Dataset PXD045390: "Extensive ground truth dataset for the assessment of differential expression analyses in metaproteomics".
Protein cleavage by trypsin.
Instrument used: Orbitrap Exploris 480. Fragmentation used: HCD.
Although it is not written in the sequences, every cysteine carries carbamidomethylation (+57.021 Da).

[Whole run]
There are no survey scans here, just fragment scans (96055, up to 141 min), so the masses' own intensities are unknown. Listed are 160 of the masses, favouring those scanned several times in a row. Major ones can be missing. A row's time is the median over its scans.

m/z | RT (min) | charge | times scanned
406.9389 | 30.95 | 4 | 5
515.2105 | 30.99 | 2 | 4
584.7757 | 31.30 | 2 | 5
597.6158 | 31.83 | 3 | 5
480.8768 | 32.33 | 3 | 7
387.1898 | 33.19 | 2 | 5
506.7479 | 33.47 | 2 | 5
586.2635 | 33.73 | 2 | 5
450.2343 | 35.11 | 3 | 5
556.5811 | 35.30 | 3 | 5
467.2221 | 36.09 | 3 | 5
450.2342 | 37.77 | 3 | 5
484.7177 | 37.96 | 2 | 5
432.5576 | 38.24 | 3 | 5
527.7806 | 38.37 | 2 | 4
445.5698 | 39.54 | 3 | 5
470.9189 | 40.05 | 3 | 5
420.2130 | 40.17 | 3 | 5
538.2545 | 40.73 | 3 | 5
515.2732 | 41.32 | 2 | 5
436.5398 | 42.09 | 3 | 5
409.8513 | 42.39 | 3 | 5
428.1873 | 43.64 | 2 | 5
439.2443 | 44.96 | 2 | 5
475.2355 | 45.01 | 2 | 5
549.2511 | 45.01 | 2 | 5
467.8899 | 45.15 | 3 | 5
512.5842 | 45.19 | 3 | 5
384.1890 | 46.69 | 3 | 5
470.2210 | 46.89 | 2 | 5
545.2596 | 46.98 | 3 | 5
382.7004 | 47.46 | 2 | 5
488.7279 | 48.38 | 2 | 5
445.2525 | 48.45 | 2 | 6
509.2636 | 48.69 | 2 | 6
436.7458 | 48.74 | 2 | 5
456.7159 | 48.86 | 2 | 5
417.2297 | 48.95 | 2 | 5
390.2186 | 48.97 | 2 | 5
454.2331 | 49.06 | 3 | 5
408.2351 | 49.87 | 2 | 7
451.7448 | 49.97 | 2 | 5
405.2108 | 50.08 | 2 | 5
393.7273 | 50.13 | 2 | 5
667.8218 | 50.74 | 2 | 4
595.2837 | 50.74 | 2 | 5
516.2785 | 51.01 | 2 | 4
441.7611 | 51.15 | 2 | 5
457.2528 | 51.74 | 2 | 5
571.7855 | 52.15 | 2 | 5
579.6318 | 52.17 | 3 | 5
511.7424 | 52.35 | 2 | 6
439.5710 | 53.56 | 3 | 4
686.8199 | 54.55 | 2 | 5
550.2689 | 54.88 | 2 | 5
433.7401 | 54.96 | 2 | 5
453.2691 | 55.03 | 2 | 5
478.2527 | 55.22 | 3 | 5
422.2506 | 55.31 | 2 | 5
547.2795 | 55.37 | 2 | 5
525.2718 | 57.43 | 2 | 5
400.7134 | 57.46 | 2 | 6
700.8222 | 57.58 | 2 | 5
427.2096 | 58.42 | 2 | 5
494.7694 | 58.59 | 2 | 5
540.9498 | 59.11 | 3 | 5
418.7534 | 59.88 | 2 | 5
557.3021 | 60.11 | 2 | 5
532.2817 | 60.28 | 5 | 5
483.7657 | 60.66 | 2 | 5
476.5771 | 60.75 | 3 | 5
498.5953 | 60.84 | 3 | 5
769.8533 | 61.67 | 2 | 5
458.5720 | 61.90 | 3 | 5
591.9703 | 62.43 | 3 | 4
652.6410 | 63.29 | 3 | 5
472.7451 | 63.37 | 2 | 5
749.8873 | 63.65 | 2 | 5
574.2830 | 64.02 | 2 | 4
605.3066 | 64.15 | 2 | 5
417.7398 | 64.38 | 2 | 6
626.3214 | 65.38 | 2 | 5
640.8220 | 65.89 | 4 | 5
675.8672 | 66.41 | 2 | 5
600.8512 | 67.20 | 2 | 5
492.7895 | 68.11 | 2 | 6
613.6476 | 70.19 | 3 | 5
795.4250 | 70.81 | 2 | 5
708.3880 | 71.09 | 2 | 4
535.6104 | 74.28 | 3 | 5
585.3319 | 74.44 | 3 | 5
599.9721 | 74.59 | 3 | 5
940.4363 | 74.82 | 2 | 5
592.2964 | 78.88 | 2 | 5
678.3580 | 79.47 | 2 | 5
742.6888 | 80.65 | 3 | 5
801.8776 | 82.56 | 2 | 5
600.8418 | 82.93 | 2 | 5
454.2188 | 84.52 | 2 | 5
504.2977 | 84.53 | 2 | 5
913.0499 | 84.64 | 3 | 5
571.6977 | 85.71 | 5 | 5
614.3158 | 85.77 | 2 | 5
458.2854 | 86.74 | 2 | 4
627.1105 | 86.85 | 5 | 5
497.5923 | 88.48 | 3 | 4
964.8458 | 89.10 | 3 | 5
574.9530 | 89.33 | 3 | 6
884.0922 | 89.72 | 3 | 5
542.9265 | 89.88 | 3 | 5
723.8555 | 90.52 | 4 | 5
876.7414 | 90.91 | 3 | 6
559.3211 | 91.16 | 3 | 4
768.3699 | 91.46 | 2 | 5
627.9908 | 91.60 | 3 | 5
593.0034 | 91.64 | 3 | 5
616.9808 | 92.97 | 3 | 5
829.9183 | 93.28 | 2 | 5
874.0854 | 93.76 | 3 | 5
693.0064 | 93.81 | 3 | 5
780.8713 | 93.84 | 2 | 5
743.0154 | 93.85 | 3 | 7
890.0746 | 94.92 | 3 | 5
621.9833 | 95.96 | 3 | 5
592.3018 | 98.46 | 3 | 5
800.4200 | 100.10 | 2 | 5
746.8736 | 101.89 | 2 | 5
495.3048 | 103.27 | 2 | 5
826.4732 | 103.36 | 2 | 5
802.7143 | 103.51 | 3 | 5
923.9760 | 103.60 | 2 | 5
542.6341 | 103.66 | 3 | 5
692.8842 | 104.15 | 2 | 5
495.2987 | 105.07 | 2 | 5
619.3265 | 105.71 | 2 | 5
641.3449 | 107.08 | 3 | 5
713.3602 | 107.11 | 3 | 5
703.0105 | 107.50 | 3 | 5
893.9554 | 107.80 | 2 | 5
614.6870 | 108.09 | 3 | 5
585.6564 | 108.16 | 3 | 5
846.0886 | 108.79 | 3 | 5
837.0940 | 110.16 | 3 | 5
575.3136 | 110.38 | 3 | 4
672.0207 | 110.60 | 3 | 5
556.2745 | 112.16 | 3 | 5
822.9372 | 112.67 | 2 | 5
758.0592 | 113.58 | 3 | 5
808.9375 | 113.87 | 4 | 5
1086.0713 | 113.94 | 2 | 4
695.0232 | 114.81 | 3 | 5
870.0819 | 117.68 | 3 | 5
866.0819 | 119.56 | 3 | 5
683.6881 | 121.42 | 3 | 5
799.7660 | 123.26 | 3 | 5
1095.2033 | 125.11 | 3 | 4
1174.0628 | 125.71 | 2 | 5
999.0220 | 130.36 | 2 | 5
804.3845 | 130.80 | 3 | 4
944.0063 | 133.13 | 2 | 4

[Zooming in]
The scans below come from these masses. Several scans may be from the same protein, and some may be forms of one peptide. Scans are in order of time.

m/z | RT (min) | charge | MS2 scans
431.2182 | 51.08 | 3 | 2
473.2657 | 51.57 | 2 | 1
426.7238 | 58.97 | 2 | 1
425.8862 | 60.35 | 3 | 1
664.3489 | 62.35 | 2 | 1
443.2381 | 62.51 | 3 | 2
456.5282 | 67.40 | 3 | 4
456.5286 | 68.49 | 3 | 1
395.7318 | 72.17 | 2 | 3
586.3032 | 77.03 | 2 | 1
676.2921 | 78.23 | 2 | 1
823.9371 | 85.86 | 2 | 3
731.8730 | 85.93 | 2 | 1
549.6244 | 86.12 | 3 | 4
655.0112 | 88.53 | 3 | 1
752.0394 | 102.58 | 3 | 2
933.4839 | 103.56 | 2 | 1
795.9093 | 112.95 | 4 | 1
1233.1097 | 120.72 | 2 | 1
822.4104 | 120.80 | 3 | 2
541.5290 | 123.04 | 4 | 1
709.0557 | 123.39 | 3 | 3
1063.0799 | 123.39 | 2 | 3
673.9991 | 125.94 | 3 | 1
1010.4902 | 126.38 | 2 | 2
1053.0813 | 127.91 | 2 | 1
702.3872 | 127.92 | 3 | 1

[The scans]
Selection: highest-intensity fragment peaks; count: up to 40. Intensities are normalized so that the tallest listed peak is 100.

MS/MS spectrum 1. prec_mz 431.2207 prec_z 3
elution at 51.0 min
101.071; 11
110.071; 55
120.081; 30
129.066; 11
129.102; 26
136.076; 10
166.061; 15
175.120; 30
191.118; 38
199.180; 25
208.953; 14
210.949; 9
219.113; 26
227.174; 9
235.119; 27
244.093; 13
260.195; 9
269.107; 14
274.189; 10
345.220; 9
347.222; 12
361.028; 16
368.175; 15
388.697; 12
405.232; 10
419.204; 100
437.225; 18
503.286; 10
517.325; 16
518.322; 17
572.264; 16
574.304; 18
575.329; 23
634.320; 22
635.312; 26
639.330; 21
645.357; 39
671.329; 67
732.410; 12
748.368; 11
Ranked matches:
- RFDPHFM[+15.9949]AVR [probable, 90%]
Protein: Inositol 2-dehydrogenase (idhA, Q1MD66, Rhizobium johnstonii)
Labelled peaks: 419.204 b3+; 110.071 imm. H; 175.120 y1+; 120.081 imm. F; 635.312 b5-H2O+; 575.329 y5-CH4SO+; 639.330 y5+; 437.225 y7++; 388.697 y6++; 274.189 y2+; 345.220 y3+

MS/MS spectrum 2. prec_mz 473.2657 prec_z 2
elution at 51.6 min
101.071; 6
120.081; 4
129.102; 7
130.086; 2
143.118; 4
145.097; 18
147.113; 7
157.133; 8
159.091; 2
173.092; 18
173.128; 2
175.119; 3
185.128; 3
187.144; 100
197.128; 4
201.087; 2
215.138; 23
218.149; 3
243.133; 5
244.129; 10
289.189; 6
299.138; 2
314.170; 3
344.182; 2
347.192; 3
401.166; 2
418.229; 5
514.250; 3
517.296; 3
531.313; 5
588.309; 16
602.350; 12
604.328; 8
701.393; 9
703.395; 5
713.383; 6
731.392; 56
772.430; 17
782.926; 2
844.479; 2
Ranked matches:
- TIEAIEAAK [secure, 99%]
Protein: Inositol 2-dehydrogenase (idhA, Q1MD66, Rhizobium johnstonii)
Labelled peaks: 187.144 a2+; 731.392 y7+; 215.138 b2+; 173.092 int(EA-CO); 602.350 y6+; 157.133 int(AI-CO); 129.102 y1-H2O+; 147.113 y1+; 713.383 y7-H2O+; 289.189 y3+; 418.229 y4+; 531.313 y5+; 243.133 int(IE); 197.128 b2-H2O+; 314.170 int(IEA); 218.149 y2+; 185.128 int(AI); 201.087 int(EA); 844.479 y8+; 130.086 y1-NH3+; 344.182 b3+

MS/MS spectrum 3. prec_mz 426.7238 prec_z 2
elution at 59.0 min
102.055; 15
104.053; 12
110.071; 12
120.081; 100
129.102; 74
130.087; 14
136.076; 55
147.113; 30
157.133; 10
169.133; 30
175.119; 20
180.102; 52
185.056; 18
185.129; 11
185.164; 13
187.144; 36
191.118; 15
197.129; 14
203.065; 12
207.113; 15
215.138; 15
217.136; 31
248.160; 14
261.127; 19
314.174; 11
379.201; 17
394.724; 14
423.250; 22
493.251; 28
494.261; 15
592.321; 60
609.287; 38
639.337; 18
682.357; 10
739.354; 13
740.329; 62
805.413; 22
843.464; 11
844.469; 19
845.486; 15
Ranked matches:
- LM[+15.9949]VGFNR [favoured, 75%]
Protein: Inositol 2-dehydrogenase (idhA, Q1MD66, Rhizobium johnstonii), if the peptide is right
Labelled peaks: 120.081 imm. F; 592.321 y5+; 493.251 y4+; 175.119 y1+; 261.127 b2+; 197.129 b2-CH4SO+; 394.724 prec-CH4SO++; 739.354 y6+; 104.053 imm. M

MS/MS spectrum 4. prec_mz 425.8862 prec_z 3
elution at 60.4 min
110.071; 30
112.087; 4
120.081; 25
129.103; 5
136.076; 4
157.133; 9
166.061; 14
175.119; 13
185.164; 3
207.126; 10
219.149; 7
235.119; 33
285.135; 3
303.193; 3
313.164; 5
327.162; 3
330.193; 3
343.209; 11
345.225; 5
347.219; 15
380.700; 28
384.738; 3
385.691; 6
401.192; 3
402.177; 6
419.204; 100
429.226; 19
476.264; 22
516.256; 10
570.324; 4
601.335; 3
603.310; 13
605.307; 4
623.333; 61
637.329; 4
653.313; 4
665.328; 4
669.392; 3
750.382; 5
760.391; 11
Relative to scan 1, this peptide measures about 16.00 Da lighter. Recurring here: scan 1's b3+, y1+ and y3+. Moved by the same mass, divided by the ion's charge: that scan's y5+ to 623.333, y6++ to 380.700, y7++ to 429.226.
Ranked matches:
- RFDPHFMAVR [secure, 99%]
Protein: Inositol 2-dehydrogenase (idhA, Q1MD66, Rhizobium johnstonii)
Labelled peaks: 419.204 b3+; 623.333 y5+; 235.119 int(PH); 110.071 imm. H; 380.700 y6++; 120.081 imm. F; 476.264 y4+; 429.226 y7++; 175.119 y1+; 760.391 y6+; 207.126 int(PH-CO); 516.256 b4+; 402.177 b3-NH3+; 345.225 y3+; 112.087 imm. R-NH3; 653.313 b5+; 401.192 b3-H2O+; 327.162 b5++; 285.135 int(HF)

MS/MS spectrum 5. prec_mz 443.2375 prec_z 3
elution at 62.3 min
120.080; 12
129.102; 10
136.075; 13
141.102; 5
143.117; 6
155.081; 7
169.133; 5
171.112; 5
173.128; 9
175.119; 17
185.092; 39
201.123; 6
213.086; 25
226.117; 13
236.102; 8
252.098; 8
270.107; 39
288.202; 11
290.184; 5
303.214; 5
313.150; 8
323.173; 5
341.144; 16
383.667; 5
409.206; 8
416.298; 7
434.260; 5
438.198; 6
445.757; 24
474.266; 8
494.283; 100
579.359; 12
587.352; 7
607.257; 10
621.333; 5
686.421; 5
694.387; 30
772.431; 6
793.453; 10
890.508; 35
Ranked matches:
- DPGAPPVDYIKR [secure, 99%]
Protein: Inositol 2-dehydrogenase (idhA, Q1MD66, Rhizobium johnstonii)
Labelled peaks: 494.283 y8++; 185.092 a2+; 270.107 b3+; 890.508 y7+; 694.387 y5+; 213.086 b2+; 445.757 y7++; 175.119 y1+; 341.144 b4+; 136.075 imm. Y; 226.117 int(PGA); 579.359 y4+; 793.453 y6+; 252.098 b3-H2O+; 313.150 a4+; 409.206 int(PPVD); 155.081 int(PG); 416.298 y3+; 438.198 b5+; 290.184 y4++; 323.173 int(PGAP); 303.214 y2+

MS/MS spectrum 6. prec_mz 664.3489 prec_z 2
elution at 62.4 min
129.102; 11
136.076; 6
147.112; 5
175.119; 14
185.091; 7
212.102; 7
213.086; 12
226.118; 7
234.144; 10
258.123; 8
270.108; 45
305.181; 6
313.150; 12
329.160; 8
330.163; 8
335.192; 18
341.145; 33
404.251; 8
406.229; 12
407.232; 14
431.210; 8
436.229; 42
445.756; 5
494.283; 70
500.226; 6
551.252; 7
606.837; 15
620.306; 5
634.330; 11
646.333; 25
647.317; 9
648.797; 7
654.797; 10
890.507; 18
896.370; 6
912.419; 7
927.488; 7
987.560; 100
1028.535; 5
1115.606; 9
The same neutral mass as scan 5, at another charge and at about the same time. Shared peaks include scan 5's b2+, b3+, b4+, y1+, y7+, y7++ and y8++.
Ranked matches:
- DPGAPPVDYIKR [probable, 90%]
Protein: Inositol 2-dehydrogenase (idhA, Q1MD66, Rhizobium johnstonii)
Labelled peaks: 987.560 y8+; 494.283 y8++; 270.108 b3+; 341.145 b4+; 890.507 y7+; 606.837 y11++; 175.119 y1+; 213.086 b2+; 313.150 a4+; 185.091 a2+; 226.118 int(PGA); 136.076 imm. Y; 445.756 y7++

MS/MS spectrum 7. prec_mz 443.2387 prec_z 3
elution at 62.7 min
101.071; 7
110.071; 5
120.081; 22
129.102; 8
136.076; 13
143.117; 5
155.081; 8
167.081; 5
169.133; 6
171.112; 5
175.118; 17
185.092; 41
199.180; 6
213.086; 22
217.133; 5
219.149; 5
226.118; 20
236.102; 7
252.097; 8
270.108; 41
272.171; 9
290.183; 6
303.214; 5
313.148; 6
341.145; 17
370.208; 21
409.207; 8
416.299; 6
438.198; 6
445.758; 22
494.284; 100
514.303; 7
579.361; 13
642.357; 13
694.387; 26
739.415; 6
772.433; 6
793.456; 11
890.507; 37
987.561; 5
Same precursor as scan 5 and at about the same time. The peaks in common include that scan's y3+, y4+, y4++, y5+, y6+, y7+, y7++ and y8++.
Ranked matches:
- DPGAPPVDYIKR [secure, 99%]
Protein: Inositol 2-dehydrogenase (idhA, Q1MD66, Rhizobium johnstonii)
Labelled peaks: 494.284 y8++; 185.092 a2+; 270.108 b3+; 890.507 y7+; 694.387 y5+; 213.086 b2+; 445.758 y7++; 226.118 int(PGA); 341.145 b4+; 175.118 y1+; 579.361 y4+; 136.076 imm. Y; 793.456 y6+; 155.081 int(PG); 252.097 b3-H2O+; 409.207 int(PPVD); 438.198 b5+; 290.183 y4++; 416.299 y3+; 313.148 a4+; 303.214 y2+; 987.561 y8+

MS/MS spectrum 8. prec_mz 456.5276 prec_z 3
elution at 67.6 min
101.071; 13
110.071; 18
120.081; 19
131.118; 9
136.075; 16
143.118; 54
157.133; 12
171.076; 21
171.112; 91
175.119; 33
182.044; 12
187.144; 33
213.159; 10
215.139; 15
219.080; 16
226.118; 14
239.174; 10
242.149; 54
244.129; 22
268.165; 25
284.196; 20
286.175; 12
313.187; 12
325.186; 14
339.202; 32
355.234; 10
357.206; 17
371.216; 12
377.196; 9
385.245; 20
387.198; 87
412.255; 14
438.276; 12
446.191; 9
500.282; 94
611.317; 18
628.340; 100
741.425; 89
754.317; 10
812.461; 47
Ranked matches:
- DM[+15.9949]TIHDFDMAR [probable, 90%]
Protein: Inositol 2-dehydrogenase (idhA, Q1MD66, Rhizobium johnstonii)
Labelled peaks: 175.119 y1+; 120.081 imm. F; 110.071 imm. H; 754.317 y6+; 377.196 y3+; 446.191 y7++
Further peaks fit a co-eluting peptide: VALQIPDR (2+), giving 171.112 b2+; 284.196 b3+; 387.198 y3+; 412.255 b4+; 500.282 y4+; 628.340 y5+; 741.425 y6+; 812.461 y7+

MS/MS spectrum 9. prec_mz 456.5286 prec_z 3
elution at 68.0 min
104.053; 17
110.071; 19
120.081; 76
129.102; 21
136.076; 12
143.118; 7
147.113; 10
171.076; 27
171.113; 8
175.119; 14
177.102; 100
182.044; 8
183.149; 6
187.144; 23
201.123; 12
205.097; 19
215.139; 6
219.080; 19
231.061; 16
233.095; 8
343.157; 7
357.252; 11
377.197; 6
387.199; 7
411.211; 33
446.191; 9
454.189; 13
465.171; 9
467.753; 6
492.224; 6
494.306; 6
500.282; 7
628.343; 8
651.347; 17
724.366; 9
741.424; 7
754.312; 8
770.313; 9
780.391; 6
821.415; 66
The same precursor as scan 8 and at about the same time. The peaks in common include scan 8's y1+, y3+, y6+ and y7++.
Ranked matches:
- DM[+15.9949]TIHDFDMAR [probable, 95%]
Protein: Inositol 2-dehydrogenase (idhA, Q1MD66, Rhizobium johnstonii)
Labelled peaks: 120.081 imm. F; 110.071 imm. H; 104.053 imm. M; 175.119 y1+; 446.191 y7++; 754.312 y6+; 377.197 y3+; 492.224 y4+
Further peaks fit a co-eluting peptide: GFDDLPDDHPLK (3+), giving 147.113 y1+; 205.097 b2+; 357.252 y3+; 494.306 y4+; 724.366 y6+; 821.415 y7+

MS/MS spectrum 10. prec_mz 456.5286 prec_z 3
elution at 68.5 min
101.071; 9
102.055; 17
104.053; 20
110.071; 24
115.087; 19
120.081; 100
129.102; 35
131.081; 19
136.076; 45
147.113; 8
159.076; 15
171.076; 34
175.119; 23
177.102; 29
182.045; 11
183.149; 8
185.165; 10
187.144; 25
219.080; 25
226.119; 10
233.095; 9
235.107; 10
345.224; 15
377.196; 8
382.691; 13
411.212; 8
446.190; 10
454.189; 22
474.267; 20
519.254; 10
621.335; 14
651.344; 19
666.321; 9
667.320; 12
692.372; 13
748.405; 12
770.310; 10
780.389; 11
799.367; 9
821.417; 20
Ranked matches:
- DMTIHDFDM[+15.9949]AR [favoured, 70%]
- DM[+15.9949]TIHDFDMAR [outside chance, 20%]
Protein: Inositol 2-dehydrogenase (idhA, Q1MD66, Rhizobium johnstonii)
Labelled peaks for the first candidate: 120.081 imm. F; 219.080 a2+; 110.071 imm. H; 175.119 y1+; 454.189 y7++; 104.053 imm. M; 770.310 y6+
Further peaks fit a co-eluting peptide: HLVHEVTSPQAFEGLR (4+), giving 345.224 y3+; 474.267 y4+; 621.335 y5+; 692.372 y6+

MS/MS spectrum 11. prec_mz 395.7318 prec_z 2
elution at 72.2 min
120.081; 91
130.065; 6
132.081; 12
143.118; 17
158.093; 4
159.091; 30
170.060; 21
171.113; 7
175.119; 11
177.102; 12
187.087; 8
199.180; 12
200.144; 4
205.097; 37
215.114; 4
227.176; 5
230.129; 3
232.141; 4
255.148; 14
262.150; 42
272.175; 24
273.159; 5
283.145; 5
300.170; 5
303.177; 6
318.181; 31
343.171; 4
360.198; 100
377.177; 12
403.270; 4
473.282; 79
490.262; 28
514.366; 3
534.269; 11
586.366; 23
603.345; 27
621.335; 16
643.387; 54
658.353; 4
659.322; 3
Ranked matches:
- FGLLGAGR [probable, 90%]
- FGLIGAGR [outside chance, 10%]
Protein: Inositol 2-dehydrogenase (idhA, Q1MD66, Rhizobium johnstonii)
Labelled peaks for the first candidate: 360.198 y4+; 120.081 imm. F; 473.282 y5+; 643.387 y7+; 205.097 b2+; 318.181 b3+; 586.366 y6+; 143.118 int(GL-CO); 199.180 int(LL-CO); 177.102 a2+; 175.119 y1+; 187.087 b2-H2O+; 171.113 int(GL); 303.177 y3+; 300.170 b3-H2O+; 227.176 int(LL); 158.093 y1-NH3+; 215.114 y2-NH3+; 343.171 y4-NH3+; 232.141 y2+

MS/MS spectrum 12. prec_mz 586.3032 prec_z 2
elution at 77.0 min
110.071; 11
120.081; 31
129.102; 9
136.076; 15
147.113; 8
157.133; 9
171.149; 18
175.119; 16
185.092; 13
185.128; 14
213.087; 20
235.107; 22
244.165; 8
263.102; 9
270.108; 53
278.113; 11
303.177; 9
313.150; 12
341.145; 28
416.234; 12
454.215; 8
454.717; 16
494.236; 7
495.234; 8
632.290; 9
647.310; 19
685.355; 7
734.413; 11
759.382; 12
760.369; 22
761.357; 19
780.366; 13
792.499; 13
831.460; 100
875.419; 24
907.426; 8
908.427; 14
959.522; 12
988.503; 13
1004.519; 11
Relative to scan 6, this peptide measures about 156.09 Da lighter. The peaks in common include scan 6's b2+, b3+ and b4+. Shifted by that mass, divided by the ion's charge: that scan's y7+ to 734.413 (y6+ here), y8+ to 831.460 (y7+ here), y8++ to 416.234 (y7++ here).
Ranked matches:
- DPGAPPVDYIK [secure, 99%]
Protein: Inositol 2-dehydrogenase (idhA, Q1MD66, Rhizobium johnstonii)
Labelled peaks: 831.460 y7+; 270.108 b3+; 341.145 b4+; 213.087 b2+; 136.076 imm. Y; 185.092 a2+; 313.150 a4+; 416.234 y7++; 959.522 y9+; 734.413 y6+; 129.102 y1-H2O+; 147.113 y1+; 685.355 int(PPVDYI)

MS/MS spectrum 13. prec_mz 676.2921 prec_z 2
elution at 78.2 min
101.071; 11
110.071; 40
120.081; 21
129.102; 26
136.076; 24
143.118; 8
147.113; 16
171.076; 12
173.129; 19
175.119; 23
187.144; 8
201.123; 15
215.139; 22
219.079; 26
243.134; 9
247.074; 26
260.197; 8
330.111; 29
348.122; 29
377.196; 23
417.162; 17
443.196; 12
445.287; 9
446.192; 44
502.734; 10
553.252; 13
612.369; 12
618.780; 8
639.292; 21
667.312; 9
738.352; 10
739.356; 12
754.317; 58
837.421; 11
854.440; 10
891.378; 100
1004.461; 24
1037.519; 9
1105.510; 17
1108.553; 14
Against scan 8, this peptide measures about 15.99 Da lighter. Shared peaks include scan 8's y1+, y3+, y6+ and y7++.
Ranked matches:
- DMTIHDFDMAR [secure, 99%]
Protein: Inositol 2-dehydrogenase (idhA, Q1MD66, Rhizobium johnstonii)
Labelled peaks: 891.378 y7+; 754.317 y6+; 446.192 y7++; 110.071 imm. H; 348.122 b3+; 330.111 b3-H2O+; 247.074 b2+; 219.079 a2+; 1004.461 y8+; 175.119 y1+; 377.196 y3+; 215.139 int(TI); 639.292 y5+; 120.081 imm. F; 1105.510 y9+; 553.252 y9++; 443.196 b4-H2O+; 502.734 y8++; 187.144 int(TI-CO); 618.780 y10++

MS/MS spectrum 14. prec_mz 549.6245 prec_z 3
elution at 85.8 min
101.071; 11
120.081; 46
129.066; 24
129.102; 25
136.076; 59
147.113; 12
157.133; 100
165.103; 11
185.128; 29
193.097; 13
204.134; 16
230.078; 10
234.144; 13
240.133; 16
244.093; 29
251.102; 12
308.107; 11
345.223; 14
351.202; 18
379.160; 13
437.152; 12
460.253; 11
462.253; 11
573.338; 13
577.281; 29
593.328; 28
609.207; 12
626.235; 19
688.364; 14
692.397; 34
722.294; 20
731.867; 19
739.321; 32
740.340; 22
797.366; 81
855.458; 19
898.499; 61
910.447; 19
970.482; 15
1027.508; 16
Ranked matches:
- AIFCEKPIDLDVAR [probable, 90%]
Protein: Inositol 2-dehydrogenase (idhA, Q1MD66, Rhizobium johnstonii)
Labelled peaks: 157.133 a2+; 898.499 y8+; 120.081 imm. F; 185.128 b2+; 731.867 y12++; 345.223 y3+; 688.364 y6+; 573.338 y5+; 437.152 int(FCE); 460.253 y4+
Further peaks fit a co-eluting peptide: AGDYVELFGK (2+), giving 129.066 b2+; 147.113 y1+; 204.134 y2+; 244.093 b3+; 351.202 y3+; 593.328 y5+; 692.397 y6+; 855.458 y7+; 970.482 y8+; 1027.508 y9+

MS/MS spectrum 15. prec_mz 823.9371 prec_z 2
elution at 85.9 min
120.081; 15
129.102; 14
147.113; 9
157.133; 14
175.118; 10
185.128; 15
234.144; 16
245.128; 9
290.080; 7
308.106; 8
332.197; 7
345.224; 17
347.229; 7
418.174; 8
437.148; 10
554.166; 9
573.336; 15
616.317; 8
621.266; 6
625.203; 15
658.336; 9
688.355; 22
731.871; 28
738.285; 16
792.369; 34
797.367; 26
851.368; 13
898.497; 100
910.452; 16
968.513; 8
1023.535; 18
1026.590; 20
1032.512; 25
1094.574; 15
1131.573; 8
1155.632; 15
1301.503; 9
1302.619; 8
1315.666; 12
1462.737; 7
Same neutral mass as scan 14, in a different charge state and at about the same time. Recurring here: scan 14's b2+, y3+, y5+, y6+, y8+ and y12++.
Ranked matches:
- AIFCEKPIDLDVAR [secure, 99%]
Protein: Inositol 2-dehydrogenase (idhA, Q1MD66, Rhizobium johnstonii)
Labelled peaks: 898.497 y8+; 731.871 y12++; 688.355 y6+; 1026.590 y9+; 345.224 y3+; 120.081 imm. F; 573.336 y5+; 185.128 b2+; 1155.632 y10+; 157.133 a2+; 1315.666 y11+; 175.118 y1+; 437.148 int(FCE); 658.336 y11++; 308.106 int(FC); 418.174 int(CEK); 332.197 b3+; 1462.737 y12+; 290.080 int(CE); 621.266 b5+
Further peaks fit a co-eluting peptide: DNGMHALIGYDDLSK (2+), giving 147.113 y1+; 234.144 y2+; 347.229 y3+; 797.367 y7+; 910.452 y8+; 1023.535 y9+; 1094.574 y10+

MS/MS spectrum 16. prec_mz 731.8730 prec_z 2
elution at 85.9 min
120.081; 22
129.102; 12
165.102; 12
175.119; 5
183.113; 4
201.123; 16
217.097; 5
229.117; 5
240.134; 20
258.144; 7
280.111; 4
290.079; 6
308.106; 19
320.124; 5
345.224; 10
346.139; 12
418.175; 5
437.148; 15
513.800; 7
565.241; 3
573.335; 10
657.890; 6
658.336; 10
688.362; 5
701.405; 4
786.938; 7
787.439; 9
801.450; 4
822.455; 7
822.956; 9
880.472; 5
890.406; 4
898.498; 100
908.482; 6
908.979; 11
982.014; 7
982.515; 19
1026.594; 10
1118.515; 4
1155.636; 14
Compared with scan 14, this peptide measures about 184.12 Da lighter. The peaks in common include scan 14's y3+, y5+, y6+ and y8+.
Ranked matches:
- FCEKPIDLDVAR [secure, 99%]
Protein: Inositol 2-dehydrogenase (idhA, Q1MD66, Rhizobium johnstonii)
Labelled peaks: 898.498 y8+; 120.081 imm. F; 240.134 int(EK-H2O); 308.106 b2+; 201.123 int(ID-CO); 437.148 b3+; 1155.636 y10+; 1026.594 y9+; 345.224 y3+; 658.336 y11++; 573.335 y5+; 513.800 y9++; 258.144 int(EK); 290.079 int(CE); 175.119 y1+; 229.117 int(ID); 688.362 y6+; 418.175 int(CEK); 801.450 y7+; 1118.515 b9+; 280.111 a2+; 890.406 b7+; 565.241 b4+

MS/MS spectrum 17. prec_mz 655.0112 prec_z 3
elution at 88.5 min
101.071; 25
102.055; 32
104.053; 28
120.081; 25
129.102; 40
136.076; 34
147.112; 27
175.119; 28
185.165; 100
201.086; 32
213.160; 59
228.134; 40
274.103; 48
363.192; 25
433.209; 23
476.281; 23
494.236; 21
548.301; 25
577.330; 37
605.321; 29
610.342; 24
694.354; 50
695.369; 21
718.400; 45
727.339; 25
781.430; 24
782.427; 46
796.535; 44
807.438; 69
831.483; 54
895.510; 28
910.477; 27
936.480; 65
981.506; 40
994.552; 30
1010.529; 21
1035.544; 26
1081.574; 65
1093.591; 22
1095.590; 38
Ranked matches:
- VIDEGKIGDVEMVTITSR picked at isotope +1 [probable, 90%]
Protein: Inositol 2-dehydrogenase (idhA, Q1MD66, Rhizobium johnstonii)
Labelled peaks: 185.165 a2+; 807.438 y7+; 936.480 y8+; 213.160 b2+; 981.506 prec++; 577.330 y5+; 102.055 imm. E; 175.119 y1+; 104.053 imm. M; 1035.544 y9+; 476.281 y4+

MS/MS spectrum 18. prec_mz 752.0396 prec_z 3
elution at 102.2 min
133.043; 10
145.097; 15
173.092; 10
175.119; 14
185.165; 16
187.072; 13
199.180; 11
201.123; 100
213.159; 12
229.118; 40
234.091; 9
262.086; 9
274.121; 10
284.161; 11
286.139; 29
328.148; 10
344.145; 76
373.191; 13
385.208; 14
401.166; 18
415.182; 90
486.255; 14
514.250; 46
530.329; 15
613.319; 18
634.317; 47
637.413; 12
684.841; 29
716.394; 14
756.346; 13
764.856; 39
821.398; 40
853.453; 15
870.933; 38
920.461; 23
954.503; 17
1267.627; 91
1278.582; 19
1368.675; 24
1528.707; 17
Ranked matches:
- DIDAVVICTPTDTHADLIER [secure, 99%]
Protein: Inositol 2-dehydrogenase (idhA, Q1MD66, Rhizobium johnstonii)
Labelled peaks: 201.123 a2+; 1267.627 y11+; 415.182 b4+; 344.145 b3+; 634.317 y11++; 514.250 b5+; 821.398 y14++; 229.118 b2+; 764.856 y13++; 870.933 y15++; 286.139 int(DAV); 684.841 y12++; 1368.675 y12+; 920.461 y16++; 613.319 b6+; 1528.707 y13+; 954.503 y8+; 185.165 int(VI-CO); 530.329 y4+; 853.453 y7+; 175.119 y1+; 716.394 y6+; 486.255 a5+; 385.208 int(DAVV); 373.191 int(VIC); 756.346 y13-NH3++; 187.072 int(DA); 213.159 int(VI); 274.121 int(IC); 133.043 imm. C(cam); 262.086 int(CT); 234.091 int(CT-CO)

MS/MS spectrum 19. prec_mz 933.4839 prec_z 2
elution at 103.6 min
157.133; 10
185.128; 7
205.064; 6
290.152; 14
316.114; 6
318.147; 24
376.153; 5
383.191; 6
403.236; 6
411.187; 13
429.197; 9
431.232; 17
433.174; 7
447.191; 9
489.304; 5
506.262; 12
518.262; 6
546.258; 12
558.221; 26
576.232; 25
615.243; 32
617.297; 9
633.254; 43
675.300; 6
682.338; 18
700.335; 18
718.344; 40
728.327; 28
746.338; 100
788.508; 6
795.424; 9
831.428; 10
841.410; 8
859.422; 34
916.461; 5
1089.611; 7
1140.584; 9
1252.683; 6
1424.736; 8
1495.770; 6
Ranked matches:
- AIGEAGDYDSVSVILQTK [probable, 90%]
Protein: Inositol 2-dehydrogenase (idhA, Q1MD66, Rhizobium johnstonii)
Labelled peaks: 157.133 a2+; 1424.736 y13+; 841.410 y16++; 1089.611 y10+; 185.128 b2+; 1495.770 y14+; 1252.683 y11+; 489.304 y4+

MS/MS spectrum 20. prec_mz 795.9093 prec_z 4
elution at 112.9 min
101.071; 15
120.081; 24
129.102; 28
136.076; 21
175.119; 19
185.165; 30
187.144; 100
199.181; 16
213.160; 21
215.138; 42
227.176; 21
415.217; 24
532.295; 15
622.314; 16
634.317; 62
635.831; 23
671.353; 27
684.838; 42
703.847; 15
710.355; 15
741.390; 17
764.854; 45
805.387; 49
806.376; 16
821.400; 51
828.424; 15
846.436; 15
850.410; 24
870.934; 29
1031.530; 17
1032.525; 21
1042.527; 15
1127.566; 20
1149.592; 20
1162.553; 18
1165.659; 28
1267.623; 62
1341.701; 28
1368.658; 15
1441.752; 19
Against scan 18, the neutral mass is about 926.51 Da heavier. The peaks in common include that scan's y1+, y11+, y11++, y12+, y12++, y13++, y14++ and y15++. Shifted by that mass: that scan's b4+ to 1341.701 (b13+ here).
Ranked matches:
- TIEAIEAAKDIDAVVICTPTDTHADLIER [probable, 90%]
Protein: Inositol 2-dehydrogenase (idhA, Q1MD66, Rhizobium johnstonii)
Labelled peaks: 187.144 a2+; 634.317 y11++; 1267.623 y11+; 821.400 y14++; 764.854 y13++; 215.138 b2+; 684.838 y12++; 185.165 int(VI-CO); 870.934 y15++; 1341.701 b13+; 671.353 b13++; 415.217 b4+; 635.831 b12++; 213.160 int(VI); 227.176 int(LI); 1127.566 y20++; 175.119 y1+; 199.181 int(LI-CO); 1368.658 y12+; 1042.527 b10+

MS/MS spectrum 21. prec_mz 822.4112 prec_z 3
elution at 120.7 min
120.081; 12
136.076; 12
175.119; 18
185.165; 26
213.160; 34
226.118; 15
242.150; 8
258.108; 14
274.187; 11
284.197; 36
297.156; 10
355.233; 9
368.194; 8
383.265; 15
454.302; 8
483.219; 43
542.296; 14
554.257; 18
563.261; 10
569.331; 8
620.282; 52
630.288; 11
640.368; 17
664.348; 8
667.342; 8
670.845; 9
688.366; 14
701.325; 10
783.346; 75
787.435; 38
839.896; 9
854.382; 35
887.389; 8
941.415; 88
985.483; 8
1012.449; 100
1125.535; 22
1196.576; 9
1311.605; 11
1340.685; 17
Ranked matches:
- LVAVADAFPQAADAIASAYGCEVR [secure, 99%]
Protein: Inositol 2-dehydrogenase (idhA, Q1MD66, Rhizobium johnstonii)
Labelled peaks: 1012.449 y9+; 941.415 y8+; 783.346 y6+; 620.282 y5+; 483.219 int(PQAAD); 787.435 b8+; 284.197 b3+; 854.382 y7+; 213.160 b2+; 185.165 a2+; 1125.535 y10+; 175.119 y1+; 554.257 int(PQAADA); 640.368 b7+; 1340.685 b14+; 226.118 int(PQ); 383.265 b4+; 258.108 int(ADA); 120.081 imm. F; 136.076 imm. Y; 1311.605 y12+; 274.187 y2+; 297.156 int(PQA); 563.261 y4+; 1196.576 y11+; 839.896 y16++; 454.302 b5+; 368.194 int(PQAA); 569.331 b6+
Further peaks fit a co-eluting peptide: VAAIIIEPVQGEGGFYSAPAAFMK (3+), giving 242.150 b3+; 355.233 b4+; 664.348 y6+; 985.483 y9+

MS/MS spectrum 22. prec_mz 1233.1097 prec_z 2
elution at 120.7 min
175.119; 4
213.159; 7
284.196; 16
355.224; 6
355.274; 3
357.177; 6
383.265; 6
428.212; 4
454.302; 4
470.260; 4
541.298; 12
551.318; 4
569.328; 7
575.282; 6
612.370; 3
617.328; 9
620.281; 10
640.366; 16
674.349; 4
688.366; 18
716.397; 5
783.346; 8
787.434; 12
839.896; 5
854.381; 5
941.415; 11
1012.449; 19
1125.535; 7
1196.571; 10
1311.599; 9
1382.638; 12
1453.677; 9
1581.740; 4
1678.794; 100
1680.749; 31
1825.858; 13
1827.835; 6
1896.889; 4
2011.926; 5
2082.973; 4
The same neutral mass as scan 21, at another charge and at about the same time. Recurring here: scan 21's y6+, y7+, y8+, y9+, y10+, y11+, y12+ and y16++.
Ranked matches:
- LVAVADAFPQAADAIASAYGCEVR [secure, 99%]
Protein: Inositol 2-dehydrogenase (idhA, Q1MD66, Rhizobium johnstonii)
Labelled peaks: 1678.794 y16+; 1012.449 y9+; 284.196 b3+; 640.366 b7+; 1825.858 y17+; 1382.638 y13+; 787.434 b8+; 941.415 y8+; 1196.571 y11+; 620.281 y5+; 1453.677 y14+; 1311.599 y12+; 783.346 y6+; 569.328 b6+; 1125.535 y10+; 213.159 b2+; 357.177 int(AVAD); 383.265 b4+; 854.381 y7+; 839.896 y16++; 2011.926 y19+; 1896.889 y18+; 175.119 y1+; 454.302 b5+; 1581.740 y15+; 551.318 b6-H2O+; 612.370 a7+

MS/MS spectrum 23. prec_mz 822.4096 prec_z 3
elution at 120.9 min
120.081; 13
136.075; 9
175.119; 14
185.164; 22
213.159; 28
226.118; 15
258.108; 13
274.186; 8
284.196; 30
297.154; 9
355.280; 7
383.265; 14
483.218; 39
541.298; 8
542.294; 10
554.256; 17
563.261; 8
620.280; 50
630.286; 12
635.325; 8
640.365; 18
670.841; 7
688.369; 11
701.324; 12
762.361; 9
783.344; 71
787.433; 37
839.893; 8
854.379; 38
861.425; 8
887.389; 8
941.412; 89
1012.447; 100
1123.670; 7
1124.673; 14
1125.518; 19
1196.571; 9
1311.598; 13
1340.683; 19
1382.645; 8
Same neutral mass as scan 22, in a different charge state and at about the same time. The peaks in common include that scan's y6+, y7+, y8+, y9+, y11+, y12+, y13+ and y16++.
Ranked matches:
- LVAVADAFPQAADAIASAYGCEVR [secure, 99%]
Protein: Inositol 2-dehydrogenase (idhA, Q1MD66, Rhizobium johnstonii)
Labelled peaks: 1012.447 y9+; 941.412 y8+; 783.344 y6+; 620.280 y5+; 483.218 int(PQAAD); 854.379 y7+; 787.433 b8+; 284.196 b3+; 213.159 b2+; 185.164 a2+; 1340.683 b14+; 640.365 b7+; 554.256 int(PQAADA); 226.118 int(PQ); 383.265 b4+; 175.119 y1+; 258.108 int(ADA); 120.081 imm. F; 1311.598 y12+; 1196.571 y11+; 136.075 imm. Y; 297.154 int(PQA); 839.893 y16++; 1382.645 y13+; 563.261 y4+; 274.186 y2+

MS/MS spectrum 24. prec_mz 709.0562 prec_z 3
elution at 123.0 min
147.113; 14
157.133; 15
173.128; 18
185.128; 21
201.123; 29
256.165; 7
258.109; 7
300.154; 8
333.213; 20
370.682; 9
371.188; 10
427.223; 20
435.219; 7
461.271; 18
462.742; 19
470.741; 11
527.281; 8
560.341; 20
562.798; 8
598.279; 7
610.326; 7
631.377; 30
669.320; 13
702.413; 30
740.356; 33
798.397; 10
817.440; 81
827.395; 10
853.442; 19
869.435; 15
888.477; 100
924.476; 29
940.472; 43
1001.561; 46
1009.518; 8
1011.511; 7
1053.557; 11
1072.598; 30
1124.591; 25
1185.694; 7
Ranked matches:
- ISPSGADGLAALALADAAVQSVK [secure, 99%]
Protein: Inositol 2-dehydrogenase (idhA, Q1MD66, Rhizobium johnstonii)
Labelled peaks: 888.477 y9+; 817.440 y8+; 1001.561 y10+; 940.472 b11+; 1072.598 y11+; 631.377 y6+; 702.413 y7+; 201.123 b2+; 1124.591 b13+; 185.128 int(LA); 560.341 y5+; 333.213 y3+; 173.128 a2+; 461.271 y4+; 157.133 int(LA-CO); 869.435 b10+; 147.113 y1+; 1053.557 b12+; 798.397 b9+; 300.154 int(LAD); 258.109 int(ADA); 256.165 int(LAA)

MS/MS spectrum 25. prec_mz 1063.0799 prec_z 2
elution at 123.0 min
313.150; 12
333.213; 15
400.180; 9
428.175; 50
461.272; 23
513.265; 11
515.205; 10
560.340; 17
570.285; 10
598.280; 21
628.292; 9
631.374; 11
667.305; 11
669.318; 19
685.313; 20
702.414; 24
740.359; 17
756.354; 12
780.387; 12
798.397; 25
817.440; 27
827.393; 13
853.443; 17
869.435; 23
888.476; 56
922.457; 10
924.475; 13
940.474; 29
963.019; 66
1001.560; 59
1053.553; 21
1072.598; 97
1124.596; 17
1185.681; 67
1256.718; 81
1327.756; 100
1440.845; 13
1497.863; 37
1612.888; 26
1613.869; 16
Same neutral mass as scan 24, at another charge and at about the same time. Recurring here: that scan's y4+, y5+, y6+, y7+, y8+, y9+, y10+ and y11+.
Ranked matches:
- ISPSGADGLAALALADAAVQSVK [secure, 99%]
Protein: Inositol 2-dehydrogenase (idhA, Q1MD66, Rhizobium johnstonii)
Labelled peaks: 1327.756 y14+; 1072.598 y11+; 1256.718 y13+; 1185.681 y12+; 963.019 y21++; 1001.560 y10+; 888.476 y9+; 428.175 int(PSGAD); 1497.863 y16+; 940.474 b11+; 817.440 y8+; 1612.888 y17+; 798.397 b9+; 702.414 y7+; 461.272 y4+; 869.435 b10+; 1053.553 b12+; 685.313 b8+; 1124.596 b13+; 560.340 y5+; 333.213 y3+; 1440.845 y15+; 313.150 int(PSGA); 780.387 b9-H2O+; 513.265 b6+; 631.374 y6+; 667.305 b8-H2O+; 922.457 b11-H2O+; 628.292 b7+

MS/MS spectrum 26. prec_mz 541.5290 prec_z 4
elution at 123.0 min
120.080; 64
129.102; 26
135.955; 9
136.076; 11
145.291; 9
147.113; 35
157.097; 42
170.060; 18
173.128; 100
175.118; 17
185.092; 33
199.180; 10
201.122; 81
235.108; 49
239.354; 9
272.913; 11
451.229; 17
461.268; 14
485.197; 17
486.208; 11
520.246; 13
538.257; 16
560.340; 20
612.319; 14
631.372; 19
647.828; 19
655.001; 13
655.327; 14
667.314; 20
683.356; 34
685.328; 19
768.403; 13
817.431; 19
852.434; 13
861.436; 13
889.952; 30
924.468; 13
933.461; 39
Relative to scan 24, this peptide measures about 37.94 Da heavier. Shared peaks include scan 24's b2+, y1+, y4+, y5+ and y6+.
Ranked matches:
- ISPSGADGLAALALADAAVQSVK, carrying a calcium ion in place of two protons (+37.947 Da) at an undetermined site [probable, 90%]
Protein: Inositol 2-dehydrogenase (idhA, Q1MD66, Rhizobium johnstonii)
Labelled peaks: 173.128 a2+; 201.122 b2+; 157.097 int(SP-CO); 933.461 y20++; 147.113 y1+; 683.356 y14++; 185.092 int(SP); 889.952 y19++; 129.102 y1-H2O+; 560.340 y5+; 667.314 b8-H2O+; 685.328 b8+; 647.828 y13++; 631.372 y6+; 485.197 int(PSGADG); 612.319 y12++; 461.268 y4+; 852.434 y18-H2O++; 924.468 y20-H2O++; 768.403 y16++; 861.436 y18++

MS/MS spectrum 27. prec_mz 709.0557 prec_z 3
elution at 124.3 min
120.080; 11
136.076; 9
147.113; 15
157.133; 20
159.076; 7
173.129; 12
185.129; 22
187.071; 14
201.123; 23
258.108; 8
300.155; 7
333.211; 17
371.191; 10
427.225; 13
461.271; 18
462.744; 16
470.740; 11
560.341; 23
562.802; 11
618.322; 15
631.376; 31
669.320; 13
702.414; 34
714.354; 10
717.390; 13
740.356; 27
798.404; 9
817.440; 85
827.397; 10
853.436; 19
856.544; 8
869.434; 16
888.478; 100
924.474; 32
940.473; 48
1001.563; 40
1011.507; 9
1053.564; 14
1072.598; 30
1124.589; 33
The same neutral mass as scan 25, in a different charge state. The peaks in common include that scan's y4+, y5+, y6+, y7+, y8+, y9+, y10+ and y11+.
Ranked matches:
- ISPSGADGLAALALADAAVQSVK [secure, 99%]
Protein: Inositol 2-dehydrogenase (idhA, Q1MD66, Rhizobium johnstonii)
Labelled peaks: 888.478 y9+; 817.440 y8+; 940.473 b11+; 1001.563 y10+; 702.414 y7+; 1124.589 b13+; 631.376 y6+; 1072.598 y11+; 201.123 b2+; 560.341 y5+; 185.129 int(LA); 157.133 int(LA-CO); 461.271 y4+; 333.211 y3+; 869.434 b10+; 147.113 y1+; 1053.564 b12+; 187.071 int(AD); 173.129 a2+; 371.191 int(ALAD); 798.404 b9+; 258.108 int(ADA); 300.155 int(LAD); 159.076 int(AD-CO)

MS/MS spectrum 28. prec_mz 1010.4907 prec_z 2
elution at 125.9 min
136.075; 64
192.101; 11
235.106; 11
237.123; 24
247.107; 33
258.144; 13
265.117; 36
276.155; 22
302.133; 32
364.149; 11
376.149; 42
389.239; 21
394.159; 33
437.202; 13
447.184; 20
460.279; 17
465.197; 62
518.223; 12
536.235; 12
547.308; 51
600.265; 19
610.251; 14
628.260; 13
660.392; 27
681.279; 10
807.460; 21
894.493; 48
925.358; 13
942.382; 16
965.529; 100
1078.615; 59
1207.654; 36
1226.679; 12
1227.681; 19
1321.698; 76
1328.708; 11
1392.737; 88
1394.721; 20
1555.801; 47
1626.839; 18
Ranked matches:
- YTEAYANEIASFISAIEK [probable, 90%]
Protein: Inositol 2-dehydrogenase (idhA, Q1MD66, Rhizobium johnstonii)
Labelled peaks: 965.529 y9+; 1392.737 y13+; 1321.698 y12+; 136.075 imm. Y; 465.197 b4+; 1078.615 y10+; 547.308 y5+; 894.493 y8+; 1555.801 y14+; 376.149 b3-H2O+; 265.117 b2+; 1207.654 y11+; 247.107 b2-H2O+; 394.159 b3+; 302.133 int(TEA); 660.392 y6+; 237.123 a2+; 276.155 y2+; 807.460 y7+; 389.239 y3+; 447.184 b4-H2O+; 600.265 a5+; 1626.839 y15+; 460.279 y4+; 942.382 b8+; 610.251 b5-H2O+; 258.144 y2-H2O+; 437.202 a4+; 925.358 b8-NH3+; 628.260 b5+; 364.149 int(EAY); 235.106 int(AY)

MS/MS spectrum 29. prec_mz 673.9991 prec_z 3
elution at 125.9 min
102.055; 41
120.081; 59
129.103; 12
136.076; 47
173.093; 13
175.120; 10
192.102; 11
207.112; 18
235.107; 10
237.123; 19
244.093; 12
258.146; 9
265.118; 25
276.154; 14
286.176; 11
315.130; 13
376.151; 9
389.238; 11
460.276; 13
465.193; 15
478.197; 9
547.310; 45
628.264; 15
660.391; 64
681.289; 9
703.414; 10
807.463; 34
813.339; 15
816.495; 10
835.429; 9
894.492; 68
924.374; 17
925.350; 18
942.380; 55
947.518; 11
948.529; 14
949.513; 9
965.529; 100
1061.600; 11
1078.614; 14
The same neutral mass as scan 28, in a different charge state and at about the same time. Recurring here: scan 28's y3+, y4+, y5+, y6+, y7+, y8+, y9+ and y10+.
Ranked matches:
- YTEAYANEIASFISAIEK [secure, 99%]
Protein: Inositol 2-dehydrogenase (idhA, Q1MD66, Rhizobium johnstonii)
Labelled peaks: 965.529 y9+; 894.492 y8+; 660.391 y6+; 120.081 imm. F; 942.380 b8+; 136.076 imm. Y; 547.310 y5+; 102.055 imm. E; 807.463 y7+; 265.118 b2+; 237.123 a2+; 925.350 b8-NH3+; 207.112 int(AY-CO); 924.374 b8-H2O+; 628.264 b5+; 813.339 b7+; 465.193 b4+; 1078.614 y10+; 276.154 y2+; 460.276 y4+; 315.130 int(ANE); 129.103 y1-H2O+; 244.093 int(NE); 389.238 y3+; 1061.600 y10-NH3+; 947.518 y9-H2O+; 235.107 int(AY); 681.289 b6-H2O+; 258.146 y2-H2O+; 376.151 b3-H2O+

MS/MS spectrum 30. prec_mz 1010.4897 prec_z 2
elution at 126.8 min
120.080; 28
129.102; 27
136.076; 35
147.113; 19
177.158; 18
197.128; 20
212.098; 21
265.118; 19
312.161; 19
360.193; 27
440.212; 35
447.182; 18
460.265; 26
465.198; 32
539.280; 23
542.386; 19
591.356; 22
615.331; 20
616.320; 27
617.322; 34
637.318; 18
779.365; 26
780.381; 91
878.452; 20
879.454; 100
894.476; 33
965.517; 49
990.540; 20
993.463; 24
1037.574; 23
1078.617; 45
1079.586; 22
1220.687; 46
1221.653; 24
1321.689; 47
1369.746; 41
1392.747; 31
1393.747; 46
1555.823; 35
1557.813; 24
Same precursor as scan 28. The peaks in common include scan 28's b2+, b4+, y8+, y9+, y10+, y12+, y13+ and y14+.
Ranked matches:
- YTEAYANEIASFISAIEK [probable, 90%]
Protein: Inositol 2-dehydrogenase (idhA, Q1MD66, Rhizobium johnstonii)
Labelled peaks: 965.517 y9+; 1321.689 y12+; 1393.747 y13+ isotope; 1078.617 y10+; 1555.823 y14+; 136.076 imm. Y; 894.476 y8+; 465.198 b4+; 1392.747 y13+; 120.080 imm. F; 129.102 y1-H2O+; 878.452 y16++; 147.113 y1+; 265.118 b2+; 447.182 b4-H2O+

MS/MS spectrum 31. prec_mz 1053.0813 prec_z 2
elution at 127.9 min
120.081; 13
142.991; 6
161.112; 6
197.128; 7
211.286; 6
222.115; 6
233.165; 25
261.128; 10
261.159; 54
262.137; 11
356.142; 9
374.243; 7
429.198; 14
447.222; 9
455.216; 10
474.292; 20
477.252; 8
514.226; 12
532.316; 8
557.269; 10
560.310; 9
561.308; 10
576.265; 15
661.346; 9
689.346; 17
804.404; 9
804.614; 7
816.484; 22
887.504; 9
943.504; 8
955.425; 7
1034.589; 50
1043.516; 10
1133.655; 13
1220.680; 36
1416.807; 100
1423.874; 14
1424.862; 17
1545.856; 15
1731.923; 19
Ranked matches:
- FLLGEEPVSVFATAAVLVDK [secure, 99%]
Protein: Inositol 2-dehydrogenase (idhA, Q1MD66, Rhizobium johnstonii)
Labelled peaks: 1416.807 y14+; 261.159 b2+; 1034.589 y10+; 1220.680 y12+; 233.165 a2+; 816.484 y8+; 474.292 y4+; 1731.923 y17+; 689.346 b6+; 1545.856 y15+; 429.198 int(LGEE); 1133.655 y11+; 120.081 imm. F; 262.137 y2+; 455.216 int(EEPV); 887.504 y9+; 560.310 b5+; 532.316 a5+; 374.243 b3+; 197.128 int(PV)

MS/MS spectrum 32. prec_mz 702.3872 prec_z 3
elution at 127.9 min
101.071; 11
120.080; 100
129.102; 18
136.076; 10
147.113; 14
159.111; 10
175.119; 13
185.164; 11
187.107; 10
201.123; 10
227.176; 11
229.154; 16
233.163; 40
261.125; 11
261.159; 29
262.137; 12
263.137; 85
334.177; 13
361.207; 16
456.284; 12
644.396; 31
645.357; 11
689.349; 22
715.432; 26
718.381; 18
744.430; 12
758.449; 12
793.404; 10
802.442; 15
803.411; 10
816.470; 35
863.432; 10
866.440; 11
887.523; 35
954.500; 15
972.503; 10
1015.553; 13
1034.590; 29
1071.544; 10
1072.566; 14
The same neutral mass as scan 31, at another charge and at about the same time. Shared peaks include that scan's b2+, b6+, y2+, y8+, y9+ and y10+.
Ranked matches:
- FLLGEEPVSVFATAAVLVDK [secure, 99%]
Protein: Inositol 2-dehydrogenase (idhA, Q1MD66, Rhizobium johnstonii)
Labelled peaks: 120.080 imm. F; 233.163 a2+; 816.470 y8+; 887.523 y9+; 644.396 y6+; 261.159 b2+; 1034.590 y10+; 715.432 y7+; 689.349 b6+; 129.102 y1-H2O+; 361.207 y3+; 954.500 b9-H2O+; 147.113 y1+; 334.177 int(SVF); 262.137 y2+; 456.284 y4-H2O+; 227.176 int(LL); 187.107 int(VS); 972.503 b9+; 159.111 int(VS-CO)

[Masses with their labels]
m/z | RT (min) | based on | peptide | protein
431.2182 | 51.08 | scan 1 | RFDPHFM[+15.9949]AVR | idhA
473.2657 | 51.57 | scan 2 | TIEAIEAAK | idhA
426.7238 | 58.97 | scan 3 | LM[+15.9949]VGFNR (uncertain) | idhA, if the peptide is right
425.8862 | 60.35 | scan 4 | RFDPHFMAVR | idhA
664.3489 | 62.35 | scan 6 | DPGAPPVDYIKR | idhA
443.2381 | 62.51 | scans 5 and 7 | DPGAPPVDYIKR | idhA
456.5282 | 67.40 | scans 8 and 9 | DM[+15.9949]TIHDFDMAR | idhA
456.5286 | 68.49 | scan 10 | DMTIHDFDM[+15.9949]AR (site uncertain) | idhA
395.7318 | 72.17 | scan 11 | FGLLGAGR | idhA
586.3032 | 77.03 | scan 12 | DPGAPPVDYIK | idhA
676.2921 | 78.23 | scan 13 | DMTIHDFDMAR | idhA
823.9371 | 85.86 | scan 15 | AIFCEKPIDLDVAR | idhA
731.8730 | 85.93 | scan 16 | FCEKPIDLDVAR | idhA
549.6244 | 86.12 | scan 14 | AIFCEKPIDLDVAR | idhA
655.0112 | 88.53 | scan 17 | VIDEGKIGDVEMVTITSR picked at isotope +1 | idhA
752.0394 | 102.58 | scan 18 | DIDAVVICTPTDTHADLIER | idhA
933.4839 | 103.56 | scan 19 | AIGEAGDYDSVSVILQTK | idhA
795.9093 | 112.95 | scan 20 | TIEAIEAAKDIDAVVICTPTDTHADLIER | idhA
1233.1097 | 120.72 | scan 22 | LVAVADAFPQAADAIASAYGCEVR | idhA
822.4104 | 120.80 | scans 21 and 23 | LVAVADAFPQAADAIASAYGCEVR | idhA
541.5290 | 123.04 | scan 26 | ISPSGADGLAALALADAAVQSVK and a calcium ion in place of two protons (+37.947 Da), position not fixed by the fragments | idhA
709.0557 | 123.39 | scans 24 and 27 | ISPSGADGLAALALADAAVQSVK | idhA
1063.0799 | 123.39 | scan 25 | ISPSGADGLAALALADAAVQSVK | idhA
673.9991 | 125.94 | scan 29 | YTEAYANEIASFISAIEK | idhA
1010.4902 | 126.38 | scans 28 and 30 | YTEAYANEIASFISAIEK | idhA
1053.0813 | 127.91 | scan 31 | FLLGEEPVSVFATAAVLVDK | idhA
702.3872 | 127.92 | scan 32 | FLLGEEPVSVFATAAVLVDK | idhA

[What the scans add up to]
- Scans 1, 2, 4, 5, 6, 7, 8, 9, 10, 11, 12, 13, 14, 15, 16, 17, 18, 19, 20, 21, 22, 23, 24, 25, 26, 27, 28, 29, 30, 31 and 32: 16 peptides of Inositol 2-dehydrogenase (idhA, Q1MD66, Rhizobium johnstonii). These scans cover residues 5-12, 29-81, 88-101, 123-132, 134-163, 170-218, 279-296 and 300-322 of its 330 residues. Scan 3 may belong here too.